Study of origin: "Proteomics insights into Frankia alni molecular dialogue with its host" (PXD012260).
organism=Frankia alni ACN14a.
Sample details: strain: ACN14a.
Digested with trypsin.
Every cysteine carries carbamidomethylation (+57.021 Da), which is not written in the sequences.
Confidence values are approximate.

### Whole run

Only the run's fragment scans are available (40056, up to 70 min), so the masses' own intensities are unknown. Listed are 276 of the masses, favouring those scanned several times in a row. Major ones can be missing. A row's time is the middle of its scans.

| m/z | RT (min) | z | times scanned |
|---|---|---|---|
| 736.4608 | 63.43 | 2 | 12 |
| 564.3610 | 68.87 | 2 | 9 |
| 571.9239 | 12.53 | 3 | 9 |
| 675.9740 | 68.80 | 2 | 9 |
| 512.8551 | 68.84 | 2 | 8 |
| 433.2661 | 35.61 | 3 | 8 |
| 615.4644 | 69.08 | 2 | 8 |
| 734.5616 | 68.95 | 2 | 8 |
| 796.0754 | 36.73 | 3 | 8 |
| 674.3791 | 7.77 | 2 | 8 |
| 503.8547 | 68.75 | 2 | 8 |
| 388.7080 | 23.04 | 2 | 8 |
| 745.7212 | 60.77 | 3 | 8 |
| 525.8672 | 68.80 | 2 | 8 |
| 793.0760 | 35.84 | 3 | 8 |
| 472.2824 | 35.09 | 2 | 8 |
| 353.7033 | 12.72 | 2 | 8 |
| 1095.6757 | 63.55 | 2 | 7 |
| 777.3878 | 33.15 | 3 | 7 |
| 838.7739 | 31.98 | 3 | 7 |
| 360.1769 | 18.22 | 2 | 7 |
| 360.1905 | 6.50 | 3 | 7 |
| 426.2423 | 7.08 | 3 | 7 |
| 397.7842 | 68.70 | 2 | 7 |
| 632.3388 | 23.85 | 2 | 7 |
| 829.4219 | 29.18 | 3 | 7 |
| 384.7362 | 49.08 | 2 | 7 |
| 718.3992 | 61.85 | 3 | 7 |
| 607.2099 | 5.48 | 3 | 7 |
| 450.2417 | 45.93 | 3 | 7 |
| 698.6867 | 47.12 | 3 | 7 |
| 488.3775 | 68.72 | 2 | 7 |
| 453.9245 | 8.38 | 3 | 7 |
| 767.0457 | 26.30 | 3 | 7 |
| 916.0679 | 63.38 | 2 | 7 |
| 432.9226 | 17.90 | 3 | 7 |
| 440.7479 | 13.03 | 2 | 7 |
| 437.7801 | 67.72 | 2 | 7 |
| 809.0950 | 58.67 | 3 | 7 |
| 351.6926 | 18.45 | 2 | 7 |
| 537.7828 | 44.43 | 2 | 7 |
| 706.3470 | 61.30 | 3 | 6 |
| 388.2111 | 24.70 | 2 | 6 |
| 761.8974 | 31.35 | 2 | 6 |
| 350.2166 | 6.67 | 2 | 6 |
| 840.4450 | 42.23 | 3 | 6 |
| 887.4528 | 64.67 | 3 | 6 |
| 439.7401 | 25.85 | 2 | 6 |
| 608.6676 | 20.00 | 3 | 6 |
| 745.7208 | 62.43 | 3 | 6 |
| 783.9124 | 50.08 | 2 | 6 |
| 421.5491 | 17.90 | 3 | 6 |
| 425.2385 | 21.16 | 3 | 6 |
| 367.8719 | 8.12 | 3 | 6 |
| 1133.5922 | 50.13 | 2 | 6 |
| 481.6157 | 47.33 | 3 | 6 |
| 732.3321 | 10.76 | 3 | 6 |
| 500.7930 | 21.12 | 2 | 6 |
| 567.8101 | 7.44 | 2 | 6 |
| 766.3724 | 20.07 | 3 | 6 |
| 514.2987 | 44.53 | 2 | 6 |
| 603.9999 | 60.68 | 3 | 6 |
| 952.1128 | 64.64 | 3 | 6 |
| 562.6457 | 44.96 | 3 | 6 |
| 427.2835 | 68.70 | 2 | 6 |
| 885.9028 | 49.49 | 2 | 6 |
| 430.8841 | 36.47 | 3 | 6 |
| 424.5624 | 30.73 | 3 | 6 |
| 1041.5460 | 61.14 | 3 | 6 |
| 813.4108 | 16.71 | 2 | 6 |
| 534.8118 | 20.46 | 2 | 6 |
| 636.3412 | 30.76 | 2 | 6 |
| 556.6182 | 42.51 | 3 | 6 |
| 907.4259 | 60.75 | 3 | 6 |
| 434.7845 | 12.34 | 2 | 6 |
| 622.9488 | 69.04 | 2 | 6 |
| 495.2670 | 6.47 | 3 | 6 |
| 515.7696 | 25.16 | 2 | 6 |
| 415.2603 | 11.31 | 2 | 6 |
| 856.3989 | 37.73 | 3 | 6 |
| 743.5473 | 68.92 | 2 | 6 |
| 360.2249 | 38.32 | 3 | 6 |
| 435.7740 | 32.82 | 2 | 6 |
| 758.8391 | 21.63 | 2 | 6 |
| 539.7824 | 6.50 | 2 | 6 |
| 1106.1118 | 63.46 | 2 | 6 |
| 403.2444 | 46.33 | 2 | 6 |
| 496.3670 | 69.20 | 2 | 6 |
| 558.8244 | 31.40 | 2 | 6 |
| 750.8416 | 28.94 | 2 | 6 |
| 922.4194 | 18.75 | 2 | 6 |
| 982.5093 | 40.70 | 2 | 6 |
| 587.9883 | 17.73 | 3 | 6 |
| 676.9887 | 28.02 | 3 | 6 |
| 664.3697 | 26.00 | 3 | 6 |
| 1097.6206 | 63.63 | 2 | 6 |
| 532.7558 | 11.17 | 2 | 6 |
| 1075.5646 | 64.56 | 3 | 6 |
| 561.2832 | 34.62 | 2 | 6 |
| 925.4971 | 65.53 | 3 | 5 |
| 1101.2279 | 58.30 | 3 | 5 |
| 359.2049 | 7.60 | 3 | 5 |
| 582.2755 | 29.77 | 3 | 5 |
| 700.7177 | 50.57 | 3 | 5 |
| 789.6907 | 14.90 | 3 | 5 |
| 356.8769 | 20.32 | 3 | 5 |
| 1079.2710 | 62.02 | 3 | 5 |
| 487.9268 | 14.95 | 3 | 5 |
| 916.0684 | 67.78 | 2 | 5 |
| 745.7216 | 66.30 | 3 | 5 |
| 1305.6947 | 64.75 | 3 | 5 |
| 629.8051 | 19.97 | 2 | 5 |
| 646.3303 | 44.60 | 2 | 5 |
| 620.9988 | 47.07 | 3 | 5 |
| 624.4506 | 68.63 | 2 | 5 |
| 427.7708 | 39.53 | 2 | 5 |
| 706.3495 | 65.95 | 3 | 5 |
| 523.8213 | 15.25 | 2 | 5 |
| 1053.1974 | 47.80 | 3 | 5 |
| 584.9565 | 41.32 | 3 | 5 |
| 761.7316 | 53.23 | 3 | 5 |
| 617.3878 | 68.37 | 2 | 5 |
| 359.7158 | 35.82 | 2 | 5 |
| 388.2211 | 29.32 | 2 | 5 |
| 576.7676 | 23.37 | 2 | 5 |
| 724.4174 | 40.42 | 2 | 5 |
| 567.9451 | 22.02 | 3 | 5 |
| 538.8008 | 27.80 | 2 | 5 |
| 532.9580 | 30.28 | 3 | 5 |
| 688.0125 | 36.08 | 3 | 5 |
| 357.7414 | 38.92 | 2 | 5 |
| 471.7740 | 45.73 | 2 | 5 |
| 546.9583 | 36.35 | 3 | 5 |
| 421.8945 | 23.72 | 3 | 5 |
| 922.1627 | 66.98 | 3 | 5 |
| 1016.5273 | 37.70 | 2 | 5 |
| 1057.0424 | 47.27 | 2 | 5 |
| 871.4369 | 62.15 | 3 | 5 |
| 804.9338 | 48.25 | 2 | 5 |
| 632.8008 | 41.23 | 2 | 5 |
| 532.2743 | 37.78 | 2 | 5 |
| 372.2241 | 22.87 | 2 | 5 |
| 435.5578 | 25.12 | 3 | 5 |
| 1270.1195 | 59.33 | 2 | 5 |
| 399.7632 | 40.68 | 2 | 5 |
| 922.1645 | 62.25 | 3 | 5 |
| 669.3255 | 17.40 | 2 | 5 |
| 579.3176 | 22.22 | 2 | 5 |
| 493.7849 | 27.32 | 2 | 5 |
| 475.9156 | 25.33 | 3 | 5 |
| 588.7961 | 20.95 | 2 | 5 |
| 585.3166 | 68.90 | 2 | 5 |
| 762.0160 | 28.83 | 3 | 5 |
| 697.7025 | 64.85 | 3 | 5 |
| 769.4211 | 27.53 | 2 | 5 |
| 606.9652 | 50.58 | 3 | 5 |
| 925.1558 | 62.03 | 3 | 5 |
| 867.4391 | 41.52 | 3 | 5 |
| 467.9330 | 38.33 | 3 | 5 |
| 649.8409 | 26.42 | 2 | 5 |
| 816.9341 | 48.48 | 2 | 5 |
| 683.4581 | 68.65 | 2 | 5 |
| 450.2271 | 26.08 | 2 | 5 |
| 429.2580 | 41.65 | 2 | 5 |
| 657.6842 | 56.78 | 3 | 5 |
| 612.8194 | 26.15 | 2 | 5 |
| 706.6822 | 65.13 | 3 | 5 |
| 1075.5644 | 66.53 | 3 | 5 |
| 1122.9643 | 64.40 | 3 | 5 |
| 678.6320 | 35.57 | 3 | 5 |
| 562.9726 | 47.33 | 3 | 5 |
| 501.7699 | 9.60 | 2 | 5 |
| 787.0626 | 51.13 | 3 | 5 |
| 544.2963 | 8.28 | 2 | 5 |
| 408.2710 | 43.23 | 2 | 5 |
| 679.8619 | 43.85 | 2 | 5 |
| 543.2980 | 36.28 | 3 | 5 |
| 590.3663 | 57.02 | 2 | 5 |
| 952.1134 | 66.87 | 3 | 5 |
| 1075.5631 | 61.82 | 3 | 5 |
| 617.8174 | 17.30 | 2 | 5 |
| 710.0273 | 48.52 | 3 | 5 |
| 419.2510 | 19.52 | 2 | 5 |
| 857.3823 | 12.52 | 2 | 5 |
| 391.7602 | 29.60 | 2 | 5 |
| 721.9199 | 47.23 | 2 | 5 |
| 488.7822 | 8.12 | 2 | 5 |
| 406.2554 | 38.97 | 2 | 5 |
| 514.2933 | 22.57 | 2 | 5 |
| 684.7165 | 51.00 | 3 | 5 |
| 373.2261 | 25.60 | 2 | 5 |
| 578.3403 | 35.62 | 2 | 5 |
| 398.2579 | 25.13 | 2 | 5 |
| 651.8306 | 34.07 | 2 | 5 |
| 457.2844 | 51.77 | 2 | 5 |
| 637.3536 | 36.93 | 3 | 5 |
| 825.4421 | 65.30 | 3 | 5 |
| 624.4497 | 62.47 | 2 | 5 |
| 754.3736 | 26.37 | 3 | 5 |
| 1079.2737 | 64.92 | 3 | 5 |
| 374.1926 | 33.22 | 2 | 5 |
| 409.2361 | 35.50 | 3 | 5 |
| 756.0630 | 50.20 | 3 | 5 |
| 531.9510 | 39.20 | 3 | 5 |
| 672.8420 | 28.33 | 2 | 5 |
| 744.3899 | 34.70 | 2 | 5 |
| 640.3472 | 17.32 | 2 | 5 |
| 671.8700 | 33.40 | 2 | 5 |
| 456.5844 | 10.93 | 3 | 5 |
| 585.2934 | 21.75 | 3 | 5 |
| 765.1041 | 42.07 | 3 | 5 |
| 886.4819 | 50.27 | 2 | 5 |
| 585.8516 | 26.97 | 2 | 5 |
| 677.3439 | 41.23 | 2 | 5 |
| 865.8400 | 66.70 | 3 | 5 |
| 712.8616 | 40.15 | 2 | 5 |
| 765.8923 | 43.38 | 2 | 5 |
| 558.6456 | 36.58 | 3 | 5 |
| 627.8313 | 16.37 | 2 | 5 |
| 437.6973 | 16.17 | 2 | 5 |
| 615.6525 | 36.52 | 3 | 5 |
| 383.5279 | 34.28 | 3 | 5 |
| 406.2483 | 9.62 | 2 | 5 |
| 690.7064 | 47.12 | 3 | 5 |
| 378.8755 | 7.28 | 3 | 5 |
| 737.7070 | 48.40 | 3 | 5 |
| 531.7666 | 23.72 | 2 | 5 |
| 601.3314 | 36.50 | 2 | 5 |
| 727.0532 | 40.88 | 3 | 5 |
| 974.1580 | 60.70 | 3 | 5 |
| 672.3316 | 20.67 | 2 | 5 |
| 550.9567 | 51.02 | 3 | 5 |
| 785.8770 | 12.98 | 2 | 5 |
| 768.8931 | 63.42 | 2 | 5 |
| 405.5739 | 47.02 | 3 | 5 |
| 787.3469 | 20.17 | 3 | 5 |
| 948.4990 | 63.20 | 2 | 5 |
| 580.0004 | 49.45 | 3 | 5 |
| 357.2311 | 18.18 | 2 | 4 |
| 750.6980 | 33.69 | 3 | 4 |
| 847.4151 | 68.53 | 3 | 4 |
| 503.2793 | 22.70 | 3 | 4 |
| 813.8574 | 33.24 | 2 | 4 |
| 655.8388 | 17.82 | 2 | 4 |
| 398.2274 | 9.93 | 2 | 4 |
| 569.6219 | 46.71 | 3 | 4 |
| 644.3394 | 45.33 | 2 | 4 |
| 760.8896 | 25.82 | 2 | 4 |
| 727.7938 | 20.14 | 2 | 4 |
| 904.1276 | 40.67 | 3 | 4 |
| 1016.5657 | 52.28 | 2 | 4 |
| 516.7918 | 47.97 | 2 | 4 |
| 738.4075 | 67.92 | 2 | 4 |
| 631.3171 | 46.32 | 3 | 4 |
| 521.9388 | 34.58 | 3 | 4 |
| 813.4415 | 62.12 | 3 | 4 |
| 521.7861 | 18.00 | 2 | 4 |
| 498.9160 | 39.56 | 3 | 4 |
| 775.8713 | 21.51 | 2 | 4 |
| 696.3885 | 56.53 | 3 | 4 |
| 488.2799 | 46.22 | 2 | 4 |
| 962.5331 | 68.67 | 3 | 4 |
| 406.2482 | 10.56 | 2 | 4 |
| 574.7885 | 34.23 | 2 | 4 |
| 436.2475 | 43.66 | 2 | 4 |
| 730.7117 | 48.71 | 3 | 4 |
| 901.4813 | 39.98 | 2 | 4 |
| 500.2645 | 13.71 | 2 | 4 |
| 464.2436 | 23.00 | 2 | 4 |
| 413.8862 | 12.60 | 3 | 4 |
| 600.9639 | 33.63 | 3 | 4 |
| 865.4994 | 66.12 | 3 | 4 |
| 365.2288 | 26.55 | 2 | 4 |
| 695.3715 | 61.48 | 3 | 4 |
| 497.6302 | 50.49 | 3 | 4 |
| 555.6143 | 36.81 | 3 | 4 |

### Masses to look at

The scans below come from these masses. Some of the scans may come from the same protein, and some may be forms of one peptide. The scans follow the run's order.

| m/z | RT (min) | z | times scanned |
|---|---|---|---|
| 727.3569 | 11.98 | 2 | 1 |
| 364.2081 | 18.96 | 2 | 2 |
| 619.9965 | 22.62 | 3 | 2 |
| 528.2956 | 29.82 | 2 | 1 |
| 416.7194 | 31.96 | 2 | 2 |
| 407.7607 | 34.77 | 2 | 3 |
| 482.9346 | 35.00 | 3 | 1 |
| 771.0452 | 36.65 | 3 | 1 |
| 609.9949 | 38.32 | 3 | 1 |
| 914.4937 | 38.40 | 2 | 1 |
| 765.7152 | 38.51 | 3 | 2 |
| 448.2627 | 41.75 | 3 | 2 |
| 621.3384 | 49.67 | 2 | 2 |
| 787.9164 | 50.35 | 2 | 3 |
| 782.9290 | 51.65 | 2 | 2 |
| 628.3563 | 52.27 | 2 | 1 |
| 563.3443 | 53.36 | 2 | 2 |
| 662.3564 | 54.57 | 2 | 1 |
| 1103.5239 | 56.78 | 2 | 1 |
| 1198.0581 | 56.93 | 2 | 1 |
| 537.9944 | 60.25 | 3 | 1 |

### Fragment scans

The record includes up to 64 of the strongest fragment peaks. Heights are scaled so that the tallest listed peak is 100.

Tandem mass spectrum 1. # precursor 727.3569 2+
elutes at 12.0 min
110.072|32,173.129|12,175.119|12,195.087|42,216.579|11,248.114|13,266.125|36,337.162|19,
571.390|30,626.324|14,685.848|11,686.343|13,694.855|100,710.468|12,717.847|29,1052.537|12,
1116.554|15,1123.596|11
Peptide call: HGAAHTEVM(+15.99)ITNR with an M+1 precursor
Probability correct: 75%
Peak labels:
  175.12 y1
  1116.55 y9
  195.09 b2
  266.13 b3
  337.16 b4
  248.11 b3-H2O
  694.86 precursor-CH4SO²⁺
  717.85 precursor-H2O²⁺
  110.07 immonium H

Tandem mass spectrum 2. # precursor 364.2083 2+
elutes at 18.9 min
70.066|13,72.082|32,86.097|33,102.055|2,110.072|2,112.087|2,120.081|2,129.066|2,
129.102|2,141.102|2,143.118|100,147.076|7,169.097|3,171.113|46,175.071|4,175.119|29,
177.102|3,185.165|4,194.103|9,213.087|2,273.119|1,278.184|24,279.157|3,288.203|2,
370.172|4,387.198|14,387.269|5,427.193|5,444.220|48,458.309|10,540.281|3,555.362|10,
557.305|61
Peptide call: AVLGPDR
Probability correct: 95%
Peak labels:
  175.12 y1
  387.20 y3
  444.22 y4
  557.31 y5
  279.16 y5²⁺
  171.11 b2
  273.12 y2-NH3
  370.17 y3-NH3
  427.19 y4-NH3
  540.28 y5-NH3
  143.12 a2
  213.09 int. PD
  70.07 immonium P
  72.08 immonium V
  86.10 immonium L/I
  112.09 immonium R-NH3

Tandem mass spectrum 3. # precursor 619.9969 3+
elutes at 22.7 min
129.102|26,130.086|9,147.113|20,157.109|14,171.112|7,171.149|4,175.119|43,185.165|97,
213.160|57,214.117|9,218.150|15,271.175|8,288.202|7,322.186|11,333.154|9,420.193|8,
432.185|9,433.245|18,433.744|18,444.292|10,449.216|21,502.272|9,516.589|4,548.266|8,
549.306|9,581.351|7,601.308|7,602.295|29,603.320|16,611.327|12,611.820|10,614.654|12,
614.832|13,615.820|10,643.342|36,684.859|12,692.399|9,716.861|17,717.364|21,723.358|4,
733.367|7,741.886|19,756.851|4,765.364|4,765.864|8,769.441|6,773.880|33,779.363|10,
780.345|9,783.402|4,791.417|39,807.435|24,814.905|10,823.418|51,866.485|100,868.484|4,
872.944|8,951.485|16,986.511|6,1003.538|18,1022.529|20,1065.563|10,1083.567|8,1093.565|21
Peptide call: IVVNM(+15.99)GPQHPSTHGVLR
Probability correct: 99%
Peak labels:
  175.12 y1
  288.20 y2
  444.29 y4
  581.35 y5
  769.44 y7
  866.49 y8
  433.74 y8²⁺
  1003.54 y9
  502.27 y9²⁺
  614.83 y11²⁺
  643.34 y12²⁺
  716.86 y13²⁺
  773.88 y14²⁺
  823.42 y15²⁺
  872.94 y16²⁺
  213.16 b2
  157.11 y1-H2O
  271.18 y2-NH3
  986.51 y9-NH3
  684.86 y13-CH4SO²⁺
  741.89 y14-CH4SO²⁺
  765.36 y14-NH3²⁺
  791.42 y15-CH4SO²⁺
  814.91 y15-NH3²⁺
  185.17 a2
  214.12 int. VN
  717.36 y13²⁺+i
Probable co-eluting peptide: RPPLLDDSGAAK, charge 2, m/z 620.34; its peaks: y1 147.11, y2 218.15, y6 548.27, b7 807.44, b9 951.49, b10 1022.53, y11 1083.57, b11 1093.57

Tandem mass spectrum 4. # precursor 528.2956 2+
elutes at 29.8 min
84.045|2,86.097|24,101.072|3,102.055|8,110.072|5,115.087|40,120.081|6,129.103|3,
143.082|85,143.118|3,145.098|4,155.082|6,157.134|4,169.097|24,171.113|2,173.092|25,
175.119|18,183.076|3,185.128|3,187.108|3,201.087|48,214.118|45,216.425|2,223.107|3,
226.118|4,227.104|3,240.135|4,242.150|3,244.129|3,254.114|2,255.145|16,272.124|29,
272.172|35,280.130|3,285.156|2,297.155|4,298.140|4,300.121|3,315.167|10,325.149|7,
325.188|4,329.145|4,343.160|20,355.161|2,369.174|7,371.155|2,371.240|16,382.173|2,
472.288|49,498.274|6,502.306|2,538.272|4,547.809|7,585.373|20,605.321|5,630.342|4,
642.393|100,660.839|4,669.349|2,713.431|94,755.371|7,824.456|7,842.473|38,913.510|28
Peptide call: AAAEAGLTVPR
Probability correct: 99%
Peak labels:
  175.12 y1
  272.17 y2
  371.24 y3
  472.29 y4
  585.37 y5
  642.39 y6
  713.43 y7
  842.47 y8
  913.51 y9
  143.08 b2
  214.12 b3
  343.16 b4
  255.15 y2-NH3
  824.46 y8-H2O
  325.15 b4-H2O
  115.09 a2
  315.17 a4
  143.12 int. GL-CO
  171.11 int. GL
  173.09 int. AE-CO
  183.08 int. AE-H2O
  201.09 int. AE
  242.15 int. AGL
  254.11 int. AAE-H2O
  272.12 int. AAE
  329.15 int. AEAG
  84.05 immonium E-H2O
  86.10 immonium L/I
  102.06 immonium E

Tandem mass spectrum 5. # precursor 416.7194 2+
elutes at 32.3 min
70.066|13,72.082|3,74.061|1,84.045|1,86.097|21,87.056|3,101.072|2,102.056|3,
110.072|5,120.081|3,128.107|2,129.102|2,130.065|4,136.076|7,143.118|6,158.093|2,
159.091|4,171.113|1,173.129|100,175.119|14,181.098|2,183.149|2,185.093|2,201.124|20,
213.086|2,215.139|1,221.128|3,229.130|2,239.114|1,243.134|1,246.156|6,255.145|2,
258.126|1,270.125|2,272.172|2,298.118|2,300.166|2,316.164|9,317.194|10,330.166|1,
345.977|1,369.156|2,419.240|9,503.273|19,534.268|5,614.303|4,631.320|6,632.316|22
Peptide call: SLEWAAR
Probability correct: 99%
Peak labels:
  175.12 y1
  246.16 y2
  317.19 y3
  503.27 y4
  632.32 y5
  201.12 b2
  330.17 b3
  158.09 y1-NH3
  229.13 y2-NH3
  300.17 y3-NH3
  614.30 y5-H2O
  173.13 a2
  215.14 int. LE-CO
  243.13 int. LE
  258.13 int. WA
  84.05 immonium E-H2O
  86.10 immonium L/I
  102.06 immonium E
  159.09 immonium W

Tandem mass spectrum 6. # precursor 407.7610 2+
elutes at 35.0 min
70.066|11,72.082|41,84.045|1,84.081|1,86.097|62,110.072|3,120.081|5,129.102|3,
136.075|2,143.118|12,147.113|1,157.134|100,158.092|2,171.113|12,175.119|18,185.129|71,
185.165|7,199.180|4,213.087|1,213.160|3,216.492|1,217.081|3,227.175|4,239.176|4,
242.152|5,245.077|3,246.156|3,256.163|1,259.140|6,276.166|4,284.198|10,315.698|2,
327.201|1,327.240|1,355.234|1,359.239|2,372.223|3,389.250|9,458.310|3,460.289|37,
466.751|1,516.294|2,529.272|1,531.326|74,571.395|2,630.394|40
Peptide call: ALVAALTR
Probability correct: 99%
Peak labels:
  175.12 y1
  276.17 y2
  389.25 y3
  460.29 y4
  531.33 y5
  630.39 y6
  315.70 y6²⁺
  185.13 b2
  284.20 b3
  355.23 b4
  158.09 y1-NH3
  259.14 y2-NH3
  372.22 y3-NH3
  157.13 a2
  327.24 a4
  143.12 int. VA-CO
  171.11 int. VA
  185.17 int. LV-CO
  213.16 int. LV
  242.15 int. VAA
  256.16 int. AAL
  72.08 immonium V
  86.10 immonium L/I

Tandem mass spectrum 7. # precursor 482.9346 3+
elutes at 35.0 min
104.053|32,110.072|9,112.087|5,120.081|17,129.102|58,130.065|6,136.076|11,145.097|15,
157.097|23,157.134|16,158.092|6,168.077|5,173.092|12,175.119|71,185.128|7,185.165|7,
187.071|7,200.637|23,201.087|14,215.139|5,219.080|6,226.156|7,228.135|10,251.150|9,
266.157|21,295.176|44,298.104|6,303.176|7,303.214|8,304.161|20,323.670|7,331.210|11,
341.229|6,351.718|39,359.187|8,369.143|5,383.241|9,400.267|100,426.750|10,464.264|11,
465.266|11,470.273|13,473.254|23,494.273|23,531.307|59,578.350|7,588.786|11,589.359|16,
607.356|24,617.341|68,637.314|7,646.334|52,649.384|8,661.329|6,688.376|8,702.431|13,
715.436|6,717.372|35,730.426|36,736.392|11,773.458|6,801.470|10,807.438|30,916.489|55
Peptide call: AIREFLADMPKR
Probability correct: 99%
Peak labels:
  175.12 y1
  303.21 y2
  400.27 y3
  200.64 y3²⁺
  531.31 y4
  266.16 y4²⁺
  646.33 y5
  323.67 y5²⁺
  717.37 y6
  359.19 y6²⁺
  688.38 y11²⁺
  185.13 b2
  341.23 b3
  470.27 b4
  617.34 b5
  730.43 b6
  916.49 b8
  158.09 y1-NH3
  383.24 y3-NH3
  157.13 a2
  702.43 a6
  187.07 int. AD
  226.16 int. PK
  104.05 immonium M
  112.09 immonium R-NH3
  120.08 immonium F
Probable co-eluting peptide: GVAEIYGVR, charge 2, m/z 482.27; its peaks: b2 157.10, b3 228.14, y3 331.21, y4 494.27, y5 607.36, y7 807.44

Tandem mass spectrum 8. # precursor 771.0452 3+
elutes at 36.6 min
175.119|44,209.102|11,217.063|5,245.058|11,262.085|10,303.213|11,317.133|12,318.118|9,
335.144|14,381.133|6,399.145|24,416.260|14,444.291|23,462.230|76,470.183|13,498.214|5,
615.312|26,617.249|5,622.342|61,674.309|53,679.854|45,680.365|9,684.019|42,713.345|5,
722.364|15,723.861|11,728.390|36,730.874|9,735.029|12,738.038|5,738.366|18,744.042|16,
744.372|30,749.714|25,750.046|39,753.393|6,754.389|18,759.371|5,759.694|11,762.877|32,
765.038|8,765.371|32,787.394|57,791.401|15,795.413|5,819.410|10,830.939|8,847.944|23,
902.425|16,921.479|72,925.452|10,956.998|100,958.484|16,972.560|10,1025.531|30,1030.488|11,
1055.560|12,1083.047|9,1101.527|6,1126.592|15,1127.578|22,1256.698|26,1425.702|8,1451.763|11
Peptide call: M(+15.99)NHAFIRPGGLAQDLPDGTER
Probability correct: 99%
Peak labels:
  175.12 y1
  462.23 y4
  674.31 y6
  787.39 y7
  902.43 y8
  1030.49 y9
  1101.53 y10
  1425.70 y14
  713.35 y14²⁺
  791.40 y15²⁺
  847.94 y16²⁺
  921.48 y17²⁺
  957.00 y18²⁺
  1025.53 y19²⁺
  684.02 y19³⁺
  262.09 b2
  399.15 b3
  470.18 b4
  617.25 b5
  762.88 b14²⁺
  819.41 b15²⁺
  925.45 b17²⁺
  245.06 b2-NH3
  335.14 b3-CH4SO
  381.13 b3-H2O
  749.71 precursor-CH4SO³⁺
  765.04 precursor-H2O³⁺
  765.37 precursor-NH3³⁺
  209.10 int. HA
  750.05 precursor-CH4SO³⁺+i

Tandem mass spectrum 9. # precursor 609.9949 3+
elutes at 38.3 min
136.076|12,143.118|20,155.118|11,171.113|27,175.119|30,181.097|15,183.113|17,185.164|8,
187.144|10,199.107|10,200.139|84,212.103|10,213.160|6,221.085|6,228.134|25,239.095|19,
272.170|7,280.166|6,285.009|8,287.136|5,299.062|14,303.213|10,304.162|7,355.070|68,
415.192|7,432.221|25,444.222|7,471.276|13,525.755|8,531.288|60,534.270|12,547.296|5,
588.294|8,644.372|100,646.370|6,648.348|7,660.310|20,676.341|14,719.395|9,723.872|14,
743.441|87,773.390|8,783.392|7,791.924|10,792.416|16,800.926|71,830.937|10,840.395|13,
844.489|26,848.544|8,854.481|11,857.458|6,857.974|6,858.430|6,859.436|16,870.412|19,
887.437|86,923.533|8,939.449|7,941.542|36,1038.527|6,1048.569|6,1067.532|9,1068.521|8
Peptide call: NLYREPNPTVLVQER
Probability correct: 99%
Peak labels:
  175.12 y1
  304.16 y2
  432.22 y3
  531.29 y4
  644.37 y5
  743.44 y6
  844.49 y7
  941.54 y8
  471.28 y8²⁺
  719.40 y12²⁺
  800.93 y13²⁺
  228.13 b2
  547.30 b4
  676.34 b5
  773.39 b6
  887.44 b7
  444.22 b7²⁺
  287.14 y2-NH3
  415.19 y3-NH3
  923.53 y8-H2O
  791.92 y13-H2O²⁺
  792.42 y13-NH3²⁺
  870.41 b7-NH3
  1067.53 b9-H2O
  1068.52 b9-NH3
  534.27 b9-H2O²⁺
  200.14 a2
  648.35 a5
  171.11 int. PT-CO
  181.10 int. PT-H2O
  185.16 int. VL-CO
  199.11 int. PT
  212.10 int. PN
  213.16 int. VL
  136.08 immonium Y

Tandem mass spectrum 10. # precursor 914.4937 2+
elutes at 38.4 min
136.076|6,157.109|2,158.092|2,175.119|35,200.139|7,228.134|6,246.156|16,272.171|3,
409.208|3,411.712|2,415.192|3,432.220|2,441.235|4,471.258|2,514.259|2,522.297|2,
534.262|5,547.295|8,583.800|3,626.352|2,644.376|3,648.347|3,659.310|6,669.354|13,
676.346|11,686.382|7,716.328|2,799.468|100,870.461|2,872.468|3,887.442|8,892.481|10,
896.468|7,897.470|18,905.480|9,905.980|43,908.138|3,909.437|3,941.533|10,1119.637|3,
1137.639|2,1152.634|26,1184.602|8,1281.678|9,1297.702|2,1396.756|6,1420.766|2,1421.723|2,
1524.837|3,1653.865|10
Same neutral mass as scan 9, in a different charge state and at about the same time. Shared peaks include scan 9's b2, b4, b5, b7, y1, y3, y5 and y8.
Peptide call: NLYREPNPTVLVQER
Probability correct: 99%
Peak labels:
  175.12 y1
  432.22 y3
  644.38 y5
  941.53 y8
  1152.63 y10
  1281.68 y11
  228.13 b2
  547.30 b4
  676.35 b5
  887.44 b7
  1184.60 b10
  1297.70 b11
  1396.76 b12
  1524.84 b13
  1653.87 b14
  157.11 y1-H2O
  158.09 y1-NH3
  415.19 y3-NH3
  514.26 y4-NH3
  626.35 y5-H2O
  1420.77 y12-NH3
  659.31 b5-NH3
  534.26 b9-H2O²⁺
  583.80 b10-H2O²⁺
  200.14 a2
  648.35 a5
  905.48 precursor-H2O²⁺
  905.98 precursor-NH3²⁺
  136.08 immonium Y

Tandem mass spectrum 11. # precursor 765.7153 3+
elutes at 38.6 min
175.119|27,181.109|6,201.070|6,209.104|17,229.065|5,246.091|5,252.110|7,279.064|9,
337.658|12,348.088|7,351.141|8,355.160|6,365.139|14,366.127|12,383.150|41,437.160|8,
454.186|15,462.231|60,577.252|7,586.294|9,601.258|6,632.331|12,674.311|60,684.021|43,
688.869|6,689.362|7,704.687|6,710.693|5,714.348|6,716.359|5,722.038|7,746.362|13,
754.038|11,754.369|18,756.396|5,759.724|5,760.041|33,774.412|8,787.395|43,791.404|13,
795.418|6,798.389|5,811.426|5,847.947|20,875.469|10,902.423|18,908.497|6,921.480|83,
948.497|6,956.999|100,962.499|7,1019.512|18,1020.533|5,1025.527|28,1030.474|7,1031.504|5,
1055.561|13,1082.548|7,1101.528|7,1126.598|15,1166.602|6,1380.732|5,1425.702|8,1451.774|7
Compared with scan 8, the neutral mass is about 15.99 Da lighter. Recurring here: scan 8's y10, y14, y15²⁺, y16²⁺, y17²⁺, y18²⁺, y19²⁺ and y19³⁺. Moved by the same mass, divided by the ion's charge: scan 8's b2 to 246.09, b3 to 383.15, b4 to 454.19, b5 to 601.26, b15²⁺ to 811.43.
Peptide call: MNHAFIRPGGLAQDLPDGTER
Probability correct: 99%
Peak labels:
  175.12 y1
  462.23 y4
  577.25 y5
  674.31 y6
  337.66 y6²⁺
  787.40 y7
  902.42 y8
  1030.47 y9
  1101.53 y10
  1425.70 y14
  791.40 y15²⁺
  847.95 y16²⁺
  921.48 y17²⁺
  957.00 y18²⁺
  1025.53 y19²⁺
  684.02 y19³⁺
  1082.55 y20²⁺
  722.04 y20³⁺
  246.09 b2
  383.15 b3
  454.19 b4
  601.26 b5
  811.43 b15²⁺
  229.07 b2-NH3
  365.14 b3-H2O
  366.13 b3-NH3
  437.16 b4-NH3
  746.36 b14-NH3²⁺
  760.04 precursor-NH3³⁺
  181.11 int. HA-CO
  209.10 int. HA
  252.11 int. NH

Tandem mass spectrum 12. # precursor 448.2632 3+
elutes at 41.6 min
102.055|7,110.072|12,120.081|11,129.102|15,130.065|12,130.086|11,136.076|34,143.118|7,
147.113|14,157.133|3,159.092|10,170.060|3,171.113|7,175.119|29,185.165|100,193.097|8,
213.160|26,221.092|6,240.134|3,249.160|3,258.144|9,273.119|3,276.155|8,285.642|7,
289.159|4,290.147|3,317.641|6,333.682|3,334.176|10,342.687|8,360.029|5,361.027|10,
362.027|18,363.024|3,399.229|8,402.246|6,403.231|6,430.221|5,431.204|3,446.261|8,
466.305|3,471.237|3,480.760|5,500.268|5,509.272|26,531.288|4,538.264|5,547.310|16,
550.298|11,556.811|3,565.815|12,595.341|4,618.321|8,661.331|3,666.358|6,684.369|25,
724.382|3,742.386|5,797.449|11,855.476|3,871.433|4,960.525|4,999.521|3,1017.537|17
Peptide call: LVIGYLHTGIEK
Probability correct: 99%
Peak labels:
  147.11 y1
  276.16 y2
  446.26 y4
  547.31 y5
  684.37 y6
  342.69 y6²⁺
  797.45 y7
  399.23 y7²⁺
  960.53 y8
  480.76 y8²⁺
  1017.54 y9
  509.27 y9²⁺
  565.82 y10²⁺
  213.16 b2
  129.10 y1-H2O
  130.09 y1-NH3
  258.14 y2-H2O
  666.36 y6-H2O
  333.68 y6-H2O²⁺
  334.18 y6-NH3²⁺
  999.52 y9-H2O
  500.27 y9-H2O²⁺
  556.81 y10-H2O²⁺
  185.17 a2
  143.12 int. IG-CO
  171.11 int. IG
  193.10 int. GY-CO
  221.09 int. GY
  471.24 int. GYLH
  102.06 immonium E
  110.07 immonium H
  136.08 immonium Y

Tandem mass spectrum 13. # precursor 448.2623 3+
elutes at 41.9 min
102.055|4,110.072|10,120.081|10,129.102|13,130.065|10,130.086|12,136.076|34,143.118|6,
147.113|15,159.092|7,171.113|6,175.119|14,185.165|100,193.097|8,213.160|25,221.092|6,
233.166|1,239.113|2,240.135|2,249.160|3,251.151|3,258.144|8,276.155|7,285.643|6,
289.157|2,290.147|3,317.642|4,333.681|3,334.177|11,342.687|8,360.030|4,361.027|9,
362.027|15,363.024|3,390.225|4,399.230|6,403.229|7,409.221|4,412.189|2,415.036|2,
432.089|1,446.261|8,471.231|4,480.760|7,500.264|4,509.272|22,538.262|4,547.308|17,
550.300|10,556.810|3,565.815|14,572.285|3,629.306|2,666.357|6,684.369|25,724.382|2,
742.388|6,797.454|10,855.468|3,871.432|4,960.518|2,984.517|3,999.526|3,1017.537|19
Same precursor as scan 12 and at about the same time. The peaks in common include that scan's y6²⁺, y7, y7²⁺, y8, y8²⁺, y9, y9²⁺ and y10²⁺.
Peptide call: LVIGYLHTGIEK
Probability correct: 99%
Peak labels:
  147.11 y1
  276.16 y2
  446.26 y4
  547.31 y5
  684.37 y6
  342.69 y6²⁺
  797.45 y7
  399.23 y7²⁺
  960.52 y8
  480.76 y8²⁺
  1017.54 y9
  509.27 y9²⁺
  565.82 y10²⁺
  213.16 b2
  129.10 y1-H2O
  130.09 y1-NH3
  258.14 y2-H2O
  666.36 y6-H2O
  333.68 y6-H2O²⁺
  334.18 y6-NH3²⁺
  390.23 y7-H2O²⁺
  999.53 y9-H2O
  500.26 y9-H2O²⁺
  556.81 y10-H2O²⁺
  185.17 a2
  143.12 int. IG-CO
  171.11 int. IG
  193.10 int. GY-CO
  221.09 int. GY
  239.11 int. HT
  251.15 int. LH
  409.22 int. LHTG
  102.06 immonium E
  110.07 immonium H
  136.08 immonium Y

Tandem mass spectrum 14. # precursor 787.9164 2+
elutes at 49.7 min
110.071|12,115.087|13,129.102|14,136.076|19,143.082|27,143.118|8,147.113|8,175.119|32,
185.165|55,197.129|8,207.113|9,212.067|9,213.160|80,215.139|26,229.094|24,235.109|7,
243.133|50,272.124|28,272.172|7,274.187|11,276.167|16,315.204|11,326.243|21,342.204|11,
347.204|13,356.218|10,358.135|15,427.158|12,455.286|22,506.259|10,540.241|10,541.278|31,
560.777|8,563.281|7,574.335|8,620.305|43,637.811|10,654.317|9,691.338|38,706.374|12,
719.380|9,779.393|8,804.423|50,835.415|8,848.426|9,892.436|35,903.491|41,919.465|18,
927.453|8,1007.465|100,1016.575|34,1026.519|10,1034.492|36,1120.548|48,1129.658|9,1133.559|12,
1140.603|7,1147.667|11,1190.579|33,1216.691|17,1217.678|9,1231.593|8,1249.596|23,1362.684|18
Peptide call: LVLEIDGETVTETR
Probability correct: 99%
Peak labels:
  175.12 y1
  276.17 y2
  506.26 y4
  706.37 y6
  835.42 y7
  892.44 y8
  1007.47 y9
  1120.55 y10
  560.78 y10²⁺
  1249.60 y11
  1362.68 y12
  213.16 b2
  326.24 b3
  455.29 b4
  185.17 a2
  342.20 int. VLE
  356.22 int. LEI

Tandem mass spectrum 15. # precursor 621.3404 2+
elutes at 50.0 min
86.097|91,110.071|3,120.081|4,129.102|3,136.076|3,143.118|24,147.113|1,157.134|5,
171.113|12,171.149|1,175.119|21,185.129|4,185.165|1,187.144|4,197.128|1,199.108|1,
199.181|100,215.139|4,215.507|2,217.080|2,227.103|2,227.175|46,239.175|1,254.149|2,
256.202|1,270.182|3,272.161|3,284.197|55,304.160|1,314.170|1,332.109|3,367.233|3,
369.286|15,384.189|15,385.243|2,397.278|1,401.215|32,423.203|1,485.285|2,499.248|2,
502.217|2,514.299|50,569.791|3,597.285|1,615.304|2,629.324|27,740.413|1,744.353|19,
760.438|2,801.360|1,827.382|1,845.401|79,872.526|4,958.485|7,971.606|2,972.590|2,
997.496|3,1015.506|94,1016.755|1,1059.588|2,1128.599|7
Peptide call: LLGITDDIPER
Probability correct: 99%
Peak labels:
  175.12 y1
  304.16 y2
  401.22 y3
  514.30 y4
  629.32 y5
  744.35 y6
  845.40 y7
  423.20 y7²⁺
  958.49 y8
  1015.51 y9
  1128.60 y10
  227.18 b2
  284.20 b3
  397.28 b4
  384.19 y3-NH3
  827.38 y7-H2O
  997.50 y9-H2O
  499.25 y9-H2O²⁺
  199.18 a2
  256.20 a3
  369.29 a4
  143.12 int. LG-CO
  171.11 int. LG
  187.14 int. IT-CO
  197.13 int. IT-H2O
  199.11 int. PE-CO
  215.14 int. IT
  217.08 int. TD
  227.10 int. PE
  254.15 int. GIT-H2O
  272.16 int. GIT
  332.11 int. TDD
  385.24 int. LGIT
  86.10 immonium L/I

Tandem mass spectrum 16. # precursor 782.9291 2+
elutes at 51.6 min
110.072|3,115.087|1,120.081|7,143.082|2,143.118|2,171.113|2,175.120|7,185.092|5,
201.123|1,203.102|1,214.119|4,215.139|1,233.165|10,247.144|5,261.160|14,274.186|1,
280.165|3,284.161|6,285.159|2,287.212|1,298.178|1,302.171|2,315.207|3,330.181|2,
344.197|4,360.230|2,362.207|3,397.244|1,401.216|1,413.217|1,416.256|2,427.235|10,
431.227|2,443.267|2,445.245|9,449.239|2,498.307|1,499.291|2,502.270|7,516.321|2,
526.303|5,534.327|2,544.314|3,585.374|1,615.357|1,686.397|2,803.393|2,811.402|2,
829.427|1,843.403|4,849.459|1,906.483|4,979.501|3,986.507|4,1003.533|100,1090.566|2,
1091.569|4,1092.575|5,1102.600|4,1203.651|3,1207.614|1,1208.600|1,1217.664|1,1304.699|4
Peptide call: FLTTVPGYANNLVR
Probability correct: 99%
Peak labels:
  175.12 y1
  274.19 y2
  615.36 y5
  686.40 y6
  849.46 y7
  906.48 y8
  1003.53 y9
  502.27 y9²⁺
  1102.60 y10
  1203.65 y11
  1304.70 y12
  261.16 b2
  362.21 b3
  986.51 y9-NH3
  344.20 b3-H2O
  445.25 b4-H2O
  544.31 b5-H2O
  233.17 a2
  185.09 int. TT-H2O
  201.12 int. TV
  203.10 int. TT
  215.14 int. LT
  280.17 int. TVP-H2O
  284.16 int. TTV-H2O
  298.18 int. TVP
  302.17 int. TTV
  413.22 int. ANNL
  120.08 immonium F

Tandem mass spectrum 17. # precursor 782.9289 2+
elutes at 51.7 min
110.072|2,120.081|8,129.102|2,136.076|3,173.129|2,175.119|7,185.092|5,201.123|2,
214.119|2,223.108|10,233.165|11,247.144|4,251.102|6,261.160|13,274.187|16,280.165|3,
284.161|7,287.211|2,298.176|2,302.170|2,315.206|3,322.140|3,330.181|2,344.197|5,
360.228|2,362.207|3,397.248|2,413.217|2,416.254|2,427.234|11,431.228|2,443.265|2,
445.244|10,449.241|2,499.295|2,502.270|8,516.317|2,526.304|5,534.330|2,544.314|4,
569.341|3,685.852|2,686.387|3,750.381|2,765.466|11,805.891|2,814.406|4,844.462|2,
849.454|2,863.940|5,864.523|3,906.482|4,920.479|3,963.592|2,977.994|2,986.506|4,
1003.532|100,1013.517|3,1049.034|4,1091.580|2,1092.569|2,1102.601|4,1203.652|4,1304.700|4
Same precursor as scan 16 and at about the same time. The peaks in common include that scan's y2, y7, y8, y9, y9²⁺, y10, y11 and y12.
Peptide call: FLTTVPGYANNLVR
Probability correct: 99%
Peak labels:
  175.12 y1
  274.19 y2
  849.45 y7
  906.48 y8
  1003.53 y9
  502.27 y9²⁺
  1102.60 y10
  1203.65 y11
  1304.70 y12
  261.16 b2
  362.21 b3
  986.51 y9-NH3
  344.20 b3-H2O
  445.24 b4-H2O
  544.31 b5-H2O
  233.17 a2
  173.13 int. TV-CO
  201.12 int. TV
  280.17 int. TVP-H2O
  284.16 int. TTV-H2O
  298.18 int. TVP
  302.17 int. TTV
  413.22 int. ANNL
  120.08 immonium F
  136.08 immonium Y

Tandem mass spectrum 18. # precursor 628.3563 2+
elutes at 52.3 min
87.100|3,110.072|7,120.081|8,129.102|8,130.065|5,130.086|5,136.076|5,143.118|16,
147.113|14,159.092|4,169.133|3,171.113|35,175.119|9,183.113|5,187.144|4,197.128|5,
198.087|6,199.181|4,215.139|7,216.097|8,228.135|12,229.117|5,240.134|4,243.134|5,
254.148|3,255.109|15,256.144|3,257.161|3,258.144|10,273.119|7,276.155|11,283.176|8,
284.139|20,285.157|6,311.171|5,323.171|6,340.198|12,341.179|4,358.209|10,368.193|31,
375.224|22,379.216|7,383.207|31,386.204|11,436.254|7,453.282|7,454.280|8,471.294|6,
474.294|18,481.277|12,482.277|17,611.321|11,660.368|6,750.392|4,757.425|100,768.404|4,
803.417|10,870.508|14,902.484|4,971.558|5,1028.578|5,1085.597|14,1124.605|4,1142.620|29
Peptide call: LGGGTLPWVVEK
Probability correct: 99%
Peak labels:
  147.11 y1
  276.16 y2
  375.22 y3
  474.29 y4
  660.37 y5
  757.43 y6
  379.22 y6²⁺
  870.51 y7
  971.56 y8
  1028.58 y9
  1085.60 y10
  1142.62 y11
  171.11 b2
  228.14 b3
  285.16 b4
  386.20 b5
  129.10 y1-H2O
  130.09 y1-NH3
  258.14 y2-H2O
  1124.61 y11-H2O
  368.19 b5-H2O
  481.28 b6-H2O
  143.12 a2
  257.16 a4
  358.21 a5
  187.14 int. TL-CO
  197.13 int. TL-H2O
  198.09 int. GGT-H2O
  215.14 int. TL
  216.10 int. GGT
  229.12 int. VE
  256.14 int. PW-CO
  273.12 int. GGGT
  284.14 int. PW
  383.21 int. PWV
  482.28 int. PWVV
  611.32 int. PWVVE
  159.09 immonium W

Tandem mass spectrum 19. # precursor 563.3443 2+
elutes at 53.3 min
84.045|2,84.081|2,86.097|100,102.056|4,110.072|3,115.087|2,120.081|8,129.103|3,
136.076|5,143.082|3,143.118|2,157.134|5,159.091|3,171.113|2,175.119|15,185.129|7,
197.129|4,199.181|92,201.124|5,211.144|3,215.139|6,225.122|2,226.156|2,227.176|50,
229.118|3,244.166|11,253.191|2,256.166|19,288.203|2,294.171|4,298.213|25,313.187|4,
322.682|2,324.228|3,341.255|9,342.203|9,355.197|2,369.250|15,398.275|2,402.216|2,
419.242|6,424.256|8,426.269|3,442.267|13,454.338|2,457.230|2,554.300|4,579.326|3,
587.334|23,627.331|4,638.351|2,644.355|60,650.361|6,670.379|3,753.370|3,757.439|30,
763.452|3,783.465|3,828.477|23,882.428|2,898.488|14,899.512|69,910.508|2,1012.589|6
Peptide call: ILAALGPAMLR
Probability correct: 99%
Peak labels:
  175.12 y1
  288.20 y2
  419.24 y3
  587.33 y5
  294.17 y5²⁺
  644.36 y6
  322.68 y6²⁺
  757.44 y7
  828.48 y8
  899.51 y9
  1012.59 y10
  227.18 b2
  298.21 b3
  369.25 b4
  402.22 y3-NH3
  627.33 y6-NH3
  199.18 a2
  341.26 a4
  115.09 int. AA-CO
  143.08 int. AA
  143.12 int. LG-CO
  157.13 int. LA-CO
  171.11 int. LG
  185.13 int. LA
  256.17 int. LAA
  313.19 int. AALG
  86.10 immonium L/I

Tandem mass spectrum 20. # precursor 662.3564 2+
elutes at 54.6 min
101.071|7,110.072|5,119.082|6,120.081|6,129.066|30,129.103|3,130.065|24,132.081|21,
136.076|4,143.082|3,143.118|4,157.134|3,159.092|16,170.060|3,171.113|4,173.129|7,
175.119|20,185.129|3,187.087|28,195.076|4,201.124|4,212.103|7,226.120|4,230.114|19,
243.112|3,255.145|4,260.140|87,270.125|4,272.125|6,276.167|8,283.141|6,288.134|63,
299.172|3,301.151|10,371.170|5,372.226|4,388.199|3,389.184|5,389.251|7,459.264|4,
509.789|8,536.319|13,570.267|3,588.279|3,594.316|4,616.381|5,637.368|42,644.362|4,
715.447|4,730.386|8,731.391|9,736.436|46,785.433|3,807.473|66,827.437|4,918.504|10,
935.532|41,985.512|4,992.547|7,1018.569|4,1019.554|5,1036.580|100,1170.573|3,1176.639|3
Peptide call: TWTQAVTFLTR
Probability correct: 99%
Peak labels:
  175.12 y1
  276.17 y2
  389.25 y3
  536.32 y4
  637.37 y5
  736.44 y6
  807.47 y7
  935.53 y8
  1036.58 y9
  288.13 b2
  389.18 b3
  588.28 b5
  372.23 y3-NH3
  918.50 y8-NH3
  459.26 y8-H2O²⁺
  1018.57 y9-H2O
  1019.55 y9-NH3
  509.79 y9-H2O²⁺
  270.13 b2-H2O
  371.17 b3-H2O
  570.27 b5-H2O
  260.14 a2
  143.12 int. AV-CO
  171.11 int. AV
  173.13 int. VT-CO
  201.12 int. VT
  212.10 int. TQ-H2O
  230.11 int. TQ
  283.14 int. TQA-H2O
  299.17 int. QAV
  301.15 int. TQA
  101.07 immonium Q
  120.08 immonium F
  159.09 immonium W

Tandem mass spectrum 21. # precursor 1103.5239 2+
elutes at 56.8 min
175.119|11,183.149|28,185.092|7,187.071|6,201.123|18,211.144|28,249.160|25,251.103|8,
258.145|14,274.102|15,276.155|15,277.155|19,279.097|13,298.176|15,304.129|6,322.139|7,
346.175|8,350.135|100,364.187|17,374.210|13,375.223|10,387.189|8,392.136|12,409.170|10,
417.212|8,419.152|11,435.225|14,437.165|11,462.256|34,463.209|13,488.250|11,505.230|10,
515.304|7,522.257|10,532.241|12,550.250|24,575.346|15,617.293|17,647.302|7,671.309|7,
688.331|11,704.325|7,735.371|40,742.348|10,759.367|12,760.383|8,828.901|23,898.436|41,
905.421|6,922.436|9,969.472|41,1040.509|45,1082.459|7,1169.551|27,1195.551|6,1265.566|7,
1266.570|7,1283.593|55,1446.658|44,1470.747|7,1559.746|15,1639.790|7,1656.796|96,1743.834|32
Peptide call: ADYLSPLYNEAAYCLSVEK
Probability correct: 99%
Peak labels:
  276.16 y2
  375.22 y3
  462.26 y4
  575.35 y5
  735.37 y6
  898.44 y7
  969.47 y8
  1040.51 y9
  1169.55 y10
  1283.59 y11
  1446.66 y12
  1559.75 y13
  1656.80 y14
  828.90 y14²⁺
  1743.83 y15
  187.07 b2
  350.14 b3
  550.25 b5
  647.30 b6
  760.38 b7
  258.15 y2-H2O
  1266.57 y11-NH3
  532.24 b5-H2O
  322.14 a3
  522.26 a5
  183.15 int. PL-CO
  185.09 int. SP
  201.12 int. LS
  211.14 int. PL
  249.16 int. YL-CO
  251.10 int. DY-CO
  277.16 int. YL
  279.10 int. DY
  298.18 int. LSP
  346.18 int. YLS-H2O
  364.19 int. YLS
  374.21 int. PLY
  488.25 int. PLYN
  617.29 int. PLYNE
  688.33 int. PLYNEA

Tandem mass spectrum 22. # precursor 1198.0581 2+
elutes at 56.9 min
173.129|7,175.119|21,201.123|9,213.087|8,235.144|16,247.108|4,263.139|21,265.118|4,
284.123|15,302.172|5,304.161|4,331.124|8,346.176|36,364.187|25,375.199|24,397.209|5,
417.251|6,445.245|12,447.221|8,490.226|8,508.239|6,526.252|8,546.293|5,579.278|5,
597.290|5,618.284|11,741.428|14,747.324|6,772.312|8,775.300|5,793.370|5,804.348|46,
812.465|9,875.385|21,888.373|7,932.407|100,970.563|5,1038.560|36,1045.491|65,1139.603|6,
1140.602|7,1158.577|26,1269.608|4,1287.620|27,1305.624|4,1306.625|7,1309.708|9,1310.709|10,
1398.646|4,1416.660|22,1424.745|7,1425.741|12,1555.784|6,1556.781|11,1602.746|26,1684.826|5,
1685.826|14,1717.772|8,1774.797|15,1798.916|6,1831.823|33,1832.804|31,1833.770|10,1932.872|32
Peptide call: VYTVTGGDWEEILGAGEQDAER
Probability correct: 99%
Peak labels:
  175.12 y1
  304.16 y2
  375.20 y3
  490.23 y4
  618.28 y5
  747.32 y6
  804.35 y7
  875.39 y8
  932.41 y9
  1045.49 y10
  1158.58 y11
  1287.62 y12
  1416.66 y13
  1602.75 y14
  1717.77 y15
  1774.80 y16
  1831.82 y17
  1932.87 y18
  263.14 b2
  364.19 b3
  793.37 b8
  1269.61 y12-H2O
  1398.65 y13-H2O
  346.18 b3-H2O
  445.25 b4-H2O
  546.29 b5-H2O
  235.14 a2
  173.13 int. TV-CO
  201.12 int. TV
  247.11 int. YT-H2O
  265.12 int. YT
  302.17 int. TVT
  331.12 int. TGGD
Probable co-eluting peptide: ELAPDALEMDLGTPEAPEQLVR, charge 2, m/z 1197.60; its peaks: b5 526.25, b6 597.29, y6 741.43, y7 812.47, y9 1038.56, y10 1139.60, y12 1309.71, y13 1424.75, y14 1555.78, y15 1684.83

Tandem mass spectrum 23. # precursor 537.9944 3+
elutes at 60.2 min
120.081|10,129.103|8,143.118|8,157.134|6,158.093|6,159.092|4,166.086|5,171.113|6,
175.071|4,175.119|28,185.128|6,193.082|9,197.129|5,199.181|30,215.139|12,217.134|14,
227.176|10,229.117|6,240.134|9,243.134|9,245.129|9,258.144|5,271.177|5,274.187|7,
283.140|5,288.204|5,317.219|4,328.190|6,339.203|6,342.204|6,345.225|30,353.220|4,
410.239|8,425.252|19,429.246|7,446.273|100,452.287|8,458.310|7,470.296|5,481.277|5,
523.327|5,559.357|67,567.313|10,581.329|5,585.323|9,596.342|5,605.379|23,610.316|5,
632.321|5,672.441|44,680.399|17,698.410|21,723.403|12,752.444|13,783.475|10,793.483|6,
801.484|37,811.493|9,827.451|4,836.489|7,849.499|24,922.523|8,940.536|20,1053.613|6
Peptide call: EKVLDLLELITGLR
Probability correct: 99%
Peak labels:
  175.12 y1
  288.20 y2
  345.23 y3
  446.27 y4
  559.36 y5
  672.44 y6
  801.48 y7
  258.14 b2
  470.30 b4
  585.32 b5
  698.41 b6
  811.49 b7
  940.54 b8
  1053.61 b9
  158.09 y1-NH3
  271.18 y2-NH3
  429.25 y4-NH3
  783.48 y7-H2O
  240.13 b2-H2O
  339.20 b3-H2O
  452.29 b4-H2O
  567.31 b5-H2O
  680.40 b6-H2O
  793.48 b7-H2O
  922.52 b8-H2O
  143.12 int. GL-CO
  171.11 int. GL
  197.13 int. IT-H2O
  199.18 int. LL-CO
  215.14 int. IT
  227.18 int. LL
  229.12 int. LD
  243.13 int. LE
  328.19 int. VLD
  342.20 int. LDL
Probable co-eluting peptide: IAGPALAELLAQTATSS, charge 3, m/z 538.63; its peaks: b2 185.13, y2 193.08, b5 410.24, b6 523.33, b8 723.40, b9 836.49

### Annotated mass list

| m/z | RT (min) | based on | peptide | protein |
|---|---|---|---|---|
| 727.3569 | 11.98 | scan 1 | HGAAHTEVM(+15.99)ITNR with an M+1 precursor (uncertain) | ATP-grasp domain-containing protein (Q0RGT9), if the peptide is right |
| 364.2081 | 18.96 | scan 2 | AVLGPDR | Luciferase-like domain-containing protein (Q0RLQ5) |
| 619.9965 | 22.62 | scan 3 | IVVNM(+15.99)GPQHPSTHGVLR | nuoD |
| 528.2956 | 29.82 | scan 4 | AAAEAGLTVPR | ATP-grasp domain-containing protein (Q0RGT9) |
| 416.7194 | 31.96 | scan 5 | SLEWAAR | ATP-grasp domain-containing protein (Q0RGT9) |
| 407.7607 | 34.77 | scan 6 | ALVAALTR | ATP-grasp domain-containing protein (Q0RGT9) |
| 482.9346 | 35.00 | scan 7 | AIREFLADMPKR | nuoD |
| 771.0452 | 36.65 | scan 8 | M(+15.99)NHAFIRPGGLAQDLPDGTER | nuoD |
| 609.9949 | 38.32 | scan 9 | NLYREPNPTVLVQER | ATP-grasp domain-containing protein (Q0RGT9) |
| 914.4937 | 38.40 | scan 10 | NLYREPNPTVLVQER | ATP-grasp domain-containing protein (Q0RGT9) |
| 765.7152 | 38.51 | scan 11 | MNHAFIRPGGLAQDLPDGTER | nuoD |
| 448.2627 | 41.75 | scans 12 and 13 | LVIGYLHTGIEK | nuoD |
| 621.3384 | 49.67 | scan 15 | LLGITDDIPER | nuoD |
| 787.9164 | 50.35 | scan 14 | LVLEIDGETVTETR | nuoD |
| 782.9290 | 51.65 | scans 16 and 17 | FLTTVPGYANNLVR | Luciferase-like domain-containing protein (Q0RLQ5) |
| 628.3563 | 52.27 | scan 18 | LGGGTLPWVVEK | ATP-grasp domain-containing protein (Q0RGT9) |
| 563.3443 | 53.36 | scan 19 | ILAALGPAMLR | Luciferase-like domain-containing protein (Q0RLQ5) |
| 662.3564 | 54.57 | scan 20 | TWTQAVTFLTR | nuoD |
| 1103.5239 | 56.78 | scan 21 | ADYLSPLYNEAAYCLSVEK | nuoD |
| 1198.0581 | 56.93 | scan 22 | VYTVTGGDWEEILGAGEQDAER | nuoD |
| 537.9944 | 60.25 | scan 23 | EKVLDLLELITGLR | nuoD |

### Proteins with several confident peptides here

- Scans 2, 16, 17 and 19: 3 peptides of Luciferase-like domain-containing protein (FRAAL2905, Q0RLQ5). These scans cover residues 129-139, 163-169 and 196-209 of its 278 residues.
- Scans 3, 7, 8, 11, 12, 13, 14, 15, 20, 21, 22 and 23: 10 peptides of NADH-quinone oxidoreductase subunit D (nuoD, Q0RRW5). These scans cover residues 47-111, 117-157 and 199-245 of its 470 residues.
- Scans 4, 5, 6, 9, 10 and 18: 5 peptides of ATP-grasp domain-containing protein (FRAAL4655, Q0RGT9). These scans cover residues 10-17, 109-119, 175-189, 280-291 and 340-346 of its 407 residues. Scan 1 may belong here too.